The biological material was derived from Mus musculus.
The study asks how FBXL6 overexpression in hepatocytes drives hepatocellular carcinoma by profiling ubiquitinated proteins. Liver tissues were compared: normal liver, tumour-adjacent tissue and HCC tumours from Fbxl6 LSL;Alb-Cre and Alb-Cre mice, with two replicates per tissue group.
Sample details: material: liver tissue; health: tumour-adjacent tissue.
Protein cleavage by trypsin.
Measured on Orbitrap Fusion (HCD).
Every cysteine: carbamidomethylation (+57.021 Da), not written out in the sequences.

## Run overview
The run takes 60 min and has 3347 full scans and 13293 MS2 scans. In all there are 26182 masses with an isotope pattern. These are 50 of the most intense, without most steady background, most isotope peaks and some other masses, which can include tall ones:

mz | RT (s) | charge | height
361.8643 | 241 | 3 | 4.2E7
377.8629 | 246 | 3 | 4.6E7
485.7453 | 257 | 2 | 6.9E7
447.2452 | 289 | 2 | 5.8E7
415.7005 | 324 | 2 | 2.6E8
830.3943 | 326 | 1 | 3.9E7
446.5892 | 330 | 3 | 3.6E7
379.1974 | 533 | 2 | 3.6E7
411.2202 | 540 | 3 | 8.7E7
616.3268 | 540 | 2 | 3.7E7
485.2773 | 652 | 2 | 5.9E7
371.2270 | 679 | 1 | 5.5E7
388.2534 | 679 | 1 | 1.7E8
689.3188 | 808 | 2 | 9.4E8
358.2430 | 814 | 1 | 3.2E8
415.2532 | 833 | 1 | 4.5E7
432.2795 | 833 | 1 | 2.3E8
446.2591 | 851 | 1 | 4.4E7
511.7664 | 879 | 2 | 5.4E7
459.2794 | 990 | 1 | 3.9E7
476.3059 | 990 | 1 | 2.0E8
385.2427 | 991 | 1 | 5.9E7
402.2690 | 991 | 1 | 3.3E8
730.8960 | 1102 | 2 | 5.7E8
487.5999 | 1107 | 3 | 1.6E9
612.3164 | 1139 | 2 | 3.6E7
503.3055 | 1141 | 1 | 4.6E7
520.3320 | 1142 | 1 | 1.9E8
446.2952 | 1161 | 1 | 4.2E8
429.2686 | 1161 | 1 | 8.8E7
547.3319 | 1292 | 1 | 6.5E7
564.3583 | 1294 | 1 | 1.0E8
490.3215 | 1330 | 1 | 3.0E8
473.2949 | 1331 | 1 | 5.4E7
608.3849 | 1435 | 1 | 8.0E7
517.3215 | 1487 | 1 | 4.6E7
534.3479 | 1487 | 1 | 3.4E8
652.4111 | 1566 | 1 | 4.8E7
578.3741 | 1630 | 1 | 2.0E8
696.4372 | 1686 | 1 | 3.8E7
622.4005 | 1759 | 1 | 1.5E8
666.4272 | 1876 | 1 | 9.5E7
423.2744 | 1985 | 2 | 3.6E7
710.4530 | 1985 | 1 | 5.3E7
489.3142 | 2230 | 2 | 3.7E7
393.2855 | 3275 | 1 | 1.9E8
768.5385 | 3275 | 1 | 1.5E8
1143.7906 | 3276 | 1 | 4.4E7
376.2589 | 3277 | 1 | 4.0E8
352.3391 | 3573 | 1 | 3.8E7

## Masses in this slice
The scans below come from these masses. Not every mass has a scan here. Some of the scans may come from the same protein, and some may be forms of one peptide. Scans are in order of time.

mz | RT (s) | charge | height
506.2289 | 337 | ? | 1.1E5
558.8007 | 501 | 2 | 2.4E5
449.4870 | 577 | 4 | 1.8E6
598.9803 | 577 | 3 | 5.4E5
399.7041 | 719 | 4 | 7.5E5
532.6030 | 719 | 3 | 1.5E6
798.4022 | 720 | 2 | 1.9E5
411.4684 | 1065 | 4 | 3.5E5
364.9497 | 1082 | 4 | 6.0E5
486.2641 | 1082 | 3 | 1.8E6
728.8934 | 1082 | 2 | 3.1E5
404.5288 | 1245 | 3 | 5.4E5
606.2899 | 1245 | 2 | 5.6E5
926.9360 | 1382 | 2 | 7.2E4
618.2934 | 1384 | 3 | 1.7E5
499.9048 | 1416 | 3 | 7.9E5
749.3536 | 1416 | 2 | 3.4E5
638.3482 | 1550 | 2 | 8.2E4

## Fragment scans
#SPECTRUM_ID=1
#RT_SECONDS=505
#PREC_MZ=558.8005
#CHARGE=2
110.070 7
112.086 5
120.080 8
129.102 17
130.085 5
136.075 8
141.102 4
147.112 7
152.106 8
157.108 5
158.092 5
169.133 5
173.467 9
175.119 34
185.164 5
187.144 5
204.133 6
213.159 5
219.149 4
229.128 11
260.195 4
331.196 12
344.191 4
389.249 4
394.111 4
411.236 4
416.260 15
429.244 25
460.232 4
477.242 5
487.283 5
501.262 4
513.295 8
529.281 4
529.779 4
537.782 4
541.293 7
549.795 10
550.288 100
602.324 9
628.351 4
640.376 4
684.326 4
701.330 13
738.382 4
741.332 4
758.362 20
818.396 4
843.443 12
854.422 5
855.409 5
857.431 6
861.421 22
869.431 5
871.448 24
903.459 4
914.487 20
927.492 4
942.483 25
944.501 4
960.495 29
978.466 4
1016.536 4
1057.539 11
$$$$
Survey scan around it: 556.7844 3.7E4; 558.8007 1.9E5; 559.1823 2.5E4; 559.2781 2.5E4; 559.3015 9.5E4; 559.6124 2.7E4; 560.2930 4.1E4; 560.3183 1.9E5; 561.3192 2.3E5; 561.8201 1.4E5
Leading candidate: RVCVGEGLAR
Certainty: 99%
Protein: Cytochrome P450 2E1 (Cyp2e1, Q05421)
Assigned peaks: 175.12 = y1; 416.26 = y4; 602.32 = y6; 861.42 = y8; 960.50 = y9; 701.33 = b6; 758.36 = b7; 871.45 = b8; 942.48 = b9; 157.11 = y1-H2O; 158.09 = y1-NH3; 229.13 = y2-NH3; 741.33 = b7-NH3; 854.42 = b8-NH3; 914.49 = a9; 549.80 = precursor-H2O++; 550.29 = precursor-NH3++; 112.09 = Imm-R-NH3

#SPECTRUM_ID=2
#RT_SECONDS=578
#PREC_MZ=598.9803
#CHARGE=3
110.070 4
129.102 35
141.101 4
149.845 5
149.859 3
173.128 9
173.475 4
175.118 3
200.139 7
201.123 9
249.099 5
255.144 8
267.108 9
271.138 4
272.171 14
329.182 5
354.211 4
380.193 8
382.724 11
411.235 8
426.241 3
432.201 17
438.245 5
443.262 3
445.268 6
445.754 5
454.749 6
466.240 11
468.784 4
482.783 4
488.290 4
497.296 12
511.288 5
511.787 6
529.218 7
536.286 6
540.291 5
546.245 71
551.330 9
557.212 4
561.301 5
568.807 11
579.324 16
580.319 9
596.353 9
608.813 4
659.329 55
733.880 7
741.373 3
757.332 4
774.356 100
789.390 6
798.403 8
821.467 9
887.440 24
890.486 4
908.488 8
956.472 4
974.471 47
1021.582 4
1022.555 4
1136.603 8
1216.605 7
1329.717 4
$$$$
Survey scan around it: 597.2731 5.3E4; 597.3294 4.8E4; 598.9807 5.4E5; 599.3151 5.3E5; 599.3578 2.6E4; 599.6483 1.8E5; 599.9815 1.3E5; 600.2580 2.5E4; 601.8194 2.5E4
Leading candidate: AKEHLK[+114.0429]SLDINCPR
Certainty: 99%
Protein: Cytochrome P450 2E1 (Cyp2e1, Q05421)
Assigned peaks: 175.12 = y1; 272.17 = y2; 432.20 = y3; 546.25 = y4; 659.33 = y5; 774.36 = y6; 887.44 = y7; 974.47 = y8; 1216.61 = y9; 608.81 = y9++; 733.88 = y11++; 798.40 = y12++; 200.14 = b2; 329.18 = b3; 466.24 = b4; 579.32 = b5; 821.47 = b6; 411.24 = b6++; 908.49 = b7; 454.75 = b7++; 1021.58 = b8; 511.29 = b8++; 1136.60 = b9; 568.81 = b9++; 255.14 = y2-NH3; 529.22 = y4-NH3; 757.33 = y6-NH3; 956.47 = y8-H2O; 789.39 = y12-H2O++; 890.49 = b7-H2O; 438.25 = a4; 551.33 = a5; 173.13 = SL-CO internal; 201.12 = SL internal; 249.10 = EH-H2O internal; 267.11 = EH internal; 380.19 = EHL internal; 443.26 = LK[+114.0429]S internal; 580.32 = HLK[+114.0429]S internal; 110.07 = Imm-H; 511.79 = b8++ iso1

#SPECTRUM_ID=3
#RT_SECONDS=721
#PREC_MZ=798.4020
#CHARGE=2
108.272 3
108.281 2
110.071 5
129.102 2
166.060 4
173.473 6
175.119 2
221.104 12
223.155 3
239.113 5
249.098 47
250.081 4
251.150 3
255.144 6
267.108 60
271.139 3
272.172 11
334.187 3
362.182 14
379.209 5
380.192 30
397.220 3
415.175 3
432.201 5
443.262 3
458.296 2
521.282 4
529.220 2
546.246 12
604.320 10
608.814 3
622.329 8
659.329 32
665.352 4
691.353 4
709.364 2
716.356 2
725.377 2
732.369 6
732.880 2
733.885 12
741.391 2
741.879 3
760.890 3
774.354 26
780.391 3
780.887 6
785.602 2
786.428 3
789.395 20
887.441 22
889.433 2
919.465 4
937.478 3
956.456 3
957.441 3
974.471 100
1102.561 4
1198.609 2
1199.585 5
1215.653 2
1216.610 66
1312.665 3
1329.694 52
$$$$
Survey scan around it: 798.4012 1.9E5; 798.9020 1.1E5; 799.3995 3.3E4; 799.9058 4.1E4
Against scan 2, the neutral mass is about 199.13 Da lighter. The peaks in common include scan 2's y4, y5, y6, y7, y8, y9, y9++ and y11++. Shifted by that mass: that scan's b4 to 267.11 (b2 here), b5 to 380.19 (b3 here), b6 to 622.33 (b4 here), b7 to 709.36 (b5 here), b9 to 937.48 (b7 here).
Leading candidate: EHLK[+114.0429]SLDINCPR
Certainty: 99%
Protein: Cytochrome P450 2E1 (Cyp2e1, Q05421)
Assigned peaks: 175.12 = y1; 272.17 = y2; 432.20 = y3; 546.25 = y4; 659.33 = y5; 774.35 = y6; 887.44 = y7; 974.47 = y8; 1216.61 = y9; 608.81 = y9++; 1329.69 = y10; 665.35 = y10++; 733.89 = y11++; 267.11 = b2; 380.19 = b3; 622.33 = b4; 709.36 = b5; 937.48 = b7; 255.14 = y2-NH3; 415.18 = y3-NH3; 529.22 = y4-NH3; 956.46 = y8-H2O; 957.44 = y8-NH3; 1198.61 = y9-H2O; 1199.59 = y9-NH3; 1312.67 = y10-NH3; 249.10 = b2-H2O; 362.18 = b3-H2O; 604.32 = b4-H2O; 691.35 = b5-H2O; 919.47 = b7-H2O; 239.11 = a2; 789.40 = precursor-H2O++; 223.16 = HL-CO internal; 251.15 = HL internal; 443.26 = LK[+114.0429]S internal; 110.07 = Imm-H

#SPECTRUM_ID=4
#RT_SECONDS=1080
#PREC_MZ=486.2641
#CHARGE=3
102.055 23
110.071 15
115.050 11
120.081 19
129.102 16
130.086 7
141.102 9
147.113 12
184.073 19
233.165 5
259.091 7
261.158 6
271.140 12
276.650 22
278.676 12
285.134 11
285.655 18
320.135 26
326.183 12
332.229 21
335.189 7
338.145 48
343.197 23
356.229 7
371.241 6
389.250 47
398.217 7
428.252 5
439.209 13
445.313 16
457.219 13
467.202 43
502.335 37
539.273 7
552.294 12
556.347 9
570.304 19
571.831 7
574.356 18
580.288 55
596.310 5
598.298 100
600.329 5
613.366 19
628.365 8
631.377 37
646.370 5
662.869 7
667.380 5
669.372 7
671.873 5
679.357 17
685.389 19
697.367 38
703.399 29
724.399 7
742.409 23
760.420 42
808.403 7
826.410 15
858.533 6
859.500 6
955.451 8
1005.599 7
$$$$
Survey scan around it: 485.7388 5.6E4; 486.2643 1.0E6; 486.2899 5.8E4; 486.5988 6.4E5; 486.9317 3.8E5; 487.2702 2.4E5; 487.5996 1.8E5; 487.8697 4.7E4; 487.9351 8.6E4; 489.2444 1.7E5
Leading candidate: EAHFLVEELK[+114.0429]K
Certainty: 99%
Protein: Cytochrome P450 2E1 (Cyp2e1, Q05421)
Assigned peaks: 147.11 = y1; 389.25 = y2; 502.34 = y3; 631.38 = y4; 760.42 = y5; 338.15 = b3; 598.30 = b5; 697.37 = b6; 826.41 = b7; 955.45 = b8; 129.10 = y1-H2O; 130.09 = y1-NH3; 371.24 = y2-H2O; 613.37 = y4-H2O; 742.41 = y5-H2O; 320.14 = b3-H2O; 467.20 = b4-H2O; 580.29 = b5-H2O; 679.36 = b6-H2O; 808.40 = b7-H2O; 102.06 = a1; 570.30 = a5; 669.37 = a6; 233.17 = FL-CO internal; 259.09 = EE internal; 261.16 = FL internal; 285.13 = HF internal; 356.23 = LK[+114.0429] internal; 398.22 = HFL internal; 110.07 = Imm-H; 120.08 = Imm-F

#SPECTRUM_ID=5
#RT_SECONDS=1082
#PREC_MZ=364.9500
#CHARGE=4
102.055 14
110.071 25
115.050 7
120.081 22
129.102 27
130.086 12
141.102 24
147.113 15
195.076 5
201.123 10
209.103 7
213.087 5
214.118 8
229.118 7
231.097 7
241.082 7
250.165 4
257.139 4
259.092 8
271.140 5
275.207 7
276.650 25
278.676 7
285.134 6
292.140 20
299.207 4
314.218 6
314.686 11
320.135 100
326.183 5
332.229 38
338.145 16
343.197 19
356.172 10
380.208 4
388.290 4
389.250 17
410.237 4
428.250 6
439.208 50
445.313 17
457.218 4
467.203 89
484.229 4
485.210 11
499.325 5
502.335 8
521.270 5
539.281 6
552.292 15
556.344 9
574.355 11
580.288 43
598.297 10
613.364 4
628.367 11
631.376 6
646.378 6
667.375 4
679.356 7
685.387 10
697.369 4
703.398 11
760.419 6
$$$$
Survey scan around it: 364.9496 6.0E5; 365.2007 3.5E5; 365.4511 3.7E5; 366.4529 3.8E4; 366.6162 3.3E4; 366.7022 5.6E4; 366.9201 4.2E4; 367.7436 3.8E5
Same neutral mass as scan 4, at another charge and at about the same time. Recurring here: that scan's b3, b5, b6, y1, y2, y3, y4 and y5.
Leading candidate: EAHFLVEELK[+114.0429]K
Certainty: 99%
Protein: Cytochrome P450 2E1 (Cyp2e1, Q05421)
Assigned peaks: 147.11 = y1; 389.25 = y2; 502.34 = y3; 631.38 = y4; 760.42 = y5; 338.15 = b3; 485.21 = b4; 598.30 = b5; 697.37 = b6; 129.10 = y1-H2O; 130.09 = y1-NH3; 613.36 = y4-H2O; 320.14 = b3-H2O; 467.20 = b4-H2O; 580.29 = b5-H2O; 679.36 = b6-H2O; 102.06 = a1; 457.22 = a4; 201.12 = VE-CO internal; 209.10 = AH internal; 229.12 = VE internal; 231.10 = EE-CO internal; 241.08 = EE-H2O internal; 257.14 = HF-CO internal; 259.09 = EE internal; 285.13 = HF internal; 356.17 = AHF internal; 110.07 = Imm-H; 120.08 = Imm-F

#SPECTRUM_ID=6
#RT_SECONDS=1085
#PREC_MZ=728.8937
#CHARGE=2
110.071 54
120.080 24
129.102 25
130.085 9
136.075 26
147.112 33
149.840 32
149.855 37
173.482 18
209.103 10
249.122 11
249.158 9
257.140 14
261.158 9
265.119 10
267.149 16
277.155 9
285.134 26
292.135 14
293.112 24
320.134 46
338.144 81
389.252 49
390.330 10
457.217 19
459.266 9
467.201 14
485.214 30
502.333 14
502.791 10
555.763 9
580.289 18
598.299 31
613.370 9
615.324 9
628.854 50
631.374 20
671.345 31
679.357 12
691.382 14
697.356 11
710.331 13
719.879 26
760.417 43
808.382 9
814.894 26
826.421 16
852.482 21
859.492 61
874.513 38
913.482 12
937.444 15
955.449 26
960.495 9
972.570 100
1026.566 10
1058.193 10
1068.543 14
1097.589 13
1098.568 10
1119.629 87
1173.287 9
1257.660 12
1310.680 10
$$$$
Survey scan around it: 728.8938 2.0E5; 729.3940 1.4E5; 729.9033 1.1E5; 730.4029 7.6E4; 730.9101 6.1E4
Same neutral mass as scan 5, at another charge and at about the same time. The peaks in common include that scan's b4, b5, b6, y1, y2, y3, y4 and y5.
Leading candidate: EAHFLVEELK[+114.0429]K
Certainty: 99%
Protein: Cytochrome P450 2E1 (Cyp2e1, Q05421)
Assigned peaks: 147.11 = y1; 389.25 = y2; 502.33 = y3; 631.37 = y4; 760.42 = y5; 859.49 = y6; 972.57 = y7; 1119.63 = y8; 628.85 = y9++; 338.14 = b3; 485.21 = b4; 598.30 = b5; 697.36 = b6; 826.42 = b7; 955.45 = b8; 1068.54 = b9; 1310.68 = b10; 129.10 = y1-H2O; 130.09 = y1-NH3; 613.37 = y4-H2O; 320.13 = b3-H2O; 467.20 = b4-H2O; 580.29 = b5-H2O; 679.36 = b6-H2O; 937.44 = b8-H2O; 457.22 = a4; 719.88 = precursor-H2O++; 209.10 = AH internal; 257.14 = HF-CO internal; 261.16 = FL internal; 285.13 = HF internal; 110.07 = Imm-H; 120.08 = Imm-F

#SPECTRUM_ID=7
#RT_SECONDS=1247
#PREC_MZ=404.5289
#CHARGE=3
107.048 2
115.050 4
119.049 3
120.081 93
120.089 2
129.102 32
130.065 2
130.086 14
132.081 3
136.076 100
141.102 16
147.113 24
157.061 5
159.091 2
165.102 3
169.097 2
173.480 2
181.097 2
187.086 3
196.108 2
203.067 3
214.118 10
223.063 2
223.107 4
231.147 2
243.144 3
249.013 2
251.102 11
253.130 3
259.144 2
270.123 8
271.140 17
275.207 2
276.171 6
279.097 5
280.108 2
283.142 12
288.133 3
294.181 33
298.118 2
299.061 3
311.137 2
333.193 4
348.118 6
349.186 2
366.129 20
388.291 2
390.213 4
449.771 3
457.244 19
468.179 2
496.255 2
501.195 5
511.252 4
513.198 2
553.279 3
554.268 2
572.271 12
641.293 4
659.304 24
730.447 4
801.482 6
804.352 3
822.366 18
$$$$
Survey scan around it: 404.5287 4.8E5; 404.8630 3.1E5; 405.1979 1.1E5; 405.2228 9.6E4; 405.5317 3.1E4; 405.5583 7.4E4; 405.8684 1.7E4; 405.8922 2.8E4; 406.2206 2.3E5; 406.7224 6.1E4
Leading candidate: FK[+114.0429]YSDYFK
Certainty: 99%
Protein: Cytochrome P450 2E1 (Cyp2e1, Q05421)
Assigned peaks: 147.11 = y1; 294.18 = y2; 457.24 = y3; 572.27 = y4; 659.30 = y5; 822.37 = y6; 390.21 = b2; 553.28 = b3; 129.10 = y1-H2O; 130.09 = y1-NH3; 276.17 = y2-H2O; 641.29 = y5-H2O; 804.35 = y6-H2O; 203.07 = SD internal; 223.11 = YS-CO internal; 251.10 = YS internal; 279.10 = DY internal; 283.14 = YF-CO internal; 311.14 = YF internal; 348.12 = YSD-H2O internal; 366.13 = YSD internal; 513.20 = SDYF internal; 120.08 = Imm-F; 136.08 = Imm-Y

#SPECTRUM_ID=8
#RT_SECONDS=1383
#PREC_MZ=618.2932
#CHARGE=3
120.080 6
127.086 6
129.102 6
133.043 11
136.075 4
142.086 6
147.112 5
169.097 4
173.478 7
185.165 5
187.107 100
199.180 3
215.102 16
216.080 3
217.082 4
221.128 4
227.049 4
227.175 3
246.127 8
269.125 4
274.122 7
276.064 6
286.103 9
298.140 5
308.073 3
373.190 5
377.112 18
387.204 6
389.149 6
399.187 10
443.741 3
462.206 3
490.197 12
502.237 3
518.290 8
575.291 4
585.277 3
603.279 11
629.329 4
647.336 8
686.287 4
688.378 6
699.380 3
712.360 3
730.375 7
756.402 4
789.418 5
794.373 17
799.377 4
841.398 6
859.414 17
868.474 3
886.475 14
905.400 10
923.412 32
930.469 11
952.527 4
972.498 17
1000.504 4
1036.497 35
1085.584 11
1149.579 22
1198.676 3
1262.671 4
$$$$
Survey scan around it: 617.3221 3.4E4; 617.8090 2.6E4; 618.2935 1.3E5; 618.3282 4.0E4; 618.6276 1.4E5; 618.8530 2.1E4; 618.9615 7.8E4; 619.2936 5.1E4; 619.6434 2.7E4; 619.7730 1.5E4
Leading candidate: DVTDCLLIEM[+15.9949]EK[+114.0429]EK
Certainty: 99%
Protein: Cytochrome P450 2E1 (Cyp2e1, Q05421)
Assigned peaks: 147.11 = y1; 518.29 = y3; 647.34 = y4; 794.37 = y5; 923.41 = y6; 462.21 = y6++; 1036.50 = y7; 1149.58 = y8; 575.29 = y8++; 1262.67 = y9; 215.10 = b2; 930.47 = b8; 129.10 = y1-H2O; 629.33 = y4-H2O; 730.38 = y5-CH4SO; 859.41 = y6-CH4SO; 905.40 = y6-H2O; 972.50 = y7-CH4SO; 1085.58 = y8-CH4SO; 298.14 = b3-H2O; 686.29 = b6-H2O; 799.38 = b7-H2O; 187.11 = a2; 199.18 = LL-CO internal; 217.08 = TD internal; 227.18 = LL internal; 246.13 = CL-CO internal; 274.12 = CL internal; 276.06 = DC internal; 377.11 = TDC internal; 387.20 = CLL internal; 389.15 = DCL internal; 490.20 = TDCL internal; 133.04 = Imm-C(cam)

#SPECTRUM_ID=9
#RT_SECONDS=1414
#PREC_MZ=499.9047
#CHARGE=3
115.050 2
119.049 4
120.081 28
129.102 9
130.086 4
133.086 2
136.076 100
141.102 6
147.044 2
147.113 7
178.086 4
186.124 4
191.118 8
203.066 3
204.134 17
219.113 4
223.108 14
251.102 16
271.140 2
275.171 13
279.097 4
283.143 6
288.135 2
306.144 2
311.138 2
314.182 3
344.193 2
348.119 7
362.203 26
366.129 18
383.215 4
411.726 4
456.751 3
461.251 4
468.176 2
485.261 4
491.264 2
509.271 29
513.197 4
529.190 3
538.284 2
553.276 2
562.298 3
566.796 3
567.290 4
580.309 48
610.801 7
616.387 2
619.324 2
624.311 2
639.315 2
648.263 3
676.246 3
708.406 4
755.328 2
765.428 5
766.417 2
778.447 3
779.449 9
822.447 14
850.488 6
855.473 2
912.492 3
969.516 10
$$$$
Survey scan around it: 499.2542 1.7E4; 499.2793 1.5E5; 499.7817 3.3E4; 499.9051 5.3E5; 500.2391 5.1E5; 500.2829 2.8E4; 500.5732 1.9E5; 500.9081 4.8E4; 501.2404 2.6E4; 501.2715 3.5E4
Leading candidate: YSDYFK[+114.0429]AFSAGK
Certainty: 99%
Protein: Cytochrome P450 2E1 (Cyp2e1, Q05421)
Assigned peaks: 147.11 = y1; 204.13 = y2; 275.17 = y3; 362.20 = y4; 509.27 = y5; 580.31 = y6; 822.45 = y7; 411.73 = y7++; 969.52 = y8; 485.26 = y8++; 566.80 = y9++; 624.31 = y10++; 251.10 = b2; 366.13 = b3; 529.19 = b4; 129.10 = y1-H2O; 130.09 = y1-NH3; 186.12 = y2-H2O; 344.19 = y4-H2O; 491.26 = y5-H2O; 562.30 = y6-H2O; 348.12 = b3-H2O; 223.11 = a2; 191.12 = AF-CO internal; 203.07 = SD internal; 219.11 = AF internal; 279.10 = DY internal; 283.14 = YF-CO internal; 288.14 = AFS-H2O internal; 306.14 = AFS internal; 311.14 = YF internal; 314.18 = K[+114.0429]A internal; 461.25 = FK[+114.0429]A internal; 513.20 = SDYF internal; 553.28 = YFK[+114.0429] internal; 120.08 = Imm-F; 136.08 = Imm-Y

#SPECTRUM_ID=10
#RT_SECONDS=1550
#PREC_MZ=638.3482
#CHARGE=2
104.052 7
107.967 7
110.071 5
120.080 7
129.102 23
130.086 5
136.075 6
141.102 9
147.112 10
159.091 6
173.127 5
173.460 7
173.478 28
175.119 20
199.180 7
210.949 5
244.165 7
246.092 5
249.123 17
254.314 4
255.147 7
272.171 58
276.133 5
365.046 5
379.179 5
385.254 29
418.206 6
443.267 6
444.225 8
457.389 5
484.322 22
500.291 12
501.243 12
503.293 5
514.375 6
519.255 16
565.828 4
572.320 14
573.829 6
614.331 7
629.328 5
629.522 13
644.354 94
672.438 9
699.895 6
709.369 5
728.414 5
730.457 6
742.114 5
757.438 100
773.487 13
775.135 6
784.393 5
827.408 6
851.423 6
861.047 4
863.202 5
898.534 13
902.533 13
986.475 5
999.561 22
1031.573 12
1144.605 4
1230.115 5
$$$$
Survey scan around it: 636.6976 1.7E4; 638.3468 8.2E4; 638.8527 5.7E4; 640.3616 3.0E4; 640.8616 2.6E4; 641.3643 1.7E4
Leading candidate: EFK[+114.0429]LCVIPR
Certainty: 99%
Protein: Cytochrome P450 2E1 (Cyp2e1, Q05421)
Assigned peaks: 175.12 = y1; 272.17 = y2; 385.25 = y3; 484.32 = y4; 644.35 = y5; 757.44 = y6; 500.29 = y7++; 573.83 = y8++; 519.26 = b3; 255.15 = y2-NH3; 501.24 = b3-H2O; 614.33 = b4-H2O; 249.12 = a2; 120.08 = Imm-F

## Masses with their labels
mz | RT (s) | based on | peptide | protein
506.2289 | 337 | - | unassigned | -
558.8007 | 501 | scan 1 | RVCVGEGLAR | Cyp2e1
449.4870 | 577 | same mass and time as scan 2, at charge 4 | AKEHLK[+114.0429]SLDINCPR | Cyp2e1
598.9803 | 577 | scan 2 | AKEHLK[+114.0429]SLDINCPR | Cyp2e1
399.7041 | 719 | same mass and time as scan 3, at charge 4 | EHLK[+114.0429]SLDINCPR | Cyp2e1
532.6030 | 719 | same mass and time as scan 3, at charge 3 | EHLK[+114.0429]SLDINCPR | Cyp2e1
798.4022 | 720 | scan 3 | EHLK[+114.0429]SLDINCPR | Cyp2e1
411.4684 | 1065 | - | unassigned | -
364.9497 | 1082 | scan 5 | EAHFLVEELK[+114.0429]K | Cyp2e1
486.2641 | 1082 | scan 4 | EAHFLVEELK[+114.0429]K | Cyp2e1
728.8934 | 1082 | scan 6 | EAHFLVEELK[+114.0429]K | Cyp2e1
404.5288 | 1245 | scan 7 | FK[+114.0429]YSDYFK | Cyp2e1
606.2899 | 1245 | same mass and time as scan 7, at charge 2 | FK[+114.0429]YSDYFK | Cyp2e1
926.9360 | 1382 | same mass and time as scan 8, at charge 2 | DVTDCLLIEM[+15.9949]EK[+114.0429]EK | Cyp2e1
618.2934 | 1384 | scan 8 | DVTDCLLIEM[+15.9949]EK[+114.0429]EK | Cyp2e1
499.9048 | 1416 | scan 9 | YSDYFK[+114.0429]AFSAGK | Cyp2e1
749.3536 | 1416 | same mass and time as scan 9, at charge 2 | YSDYFK[+114.0429]AFSAGK | Cyp2e1
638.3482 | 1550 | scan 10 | EFK[+114.0429]LCVIPR | Cyp2e1

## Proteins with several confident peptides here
- Scans 1, 2, 3, 4, 5, 6, 7, 8, 9 and 10: 8 peptides of Cytochrome P450 2E1 (Cyp2e1, Q05421). These scans cover residues 150-160, 250-277, 421-444 and 484-492 of its 493 residues.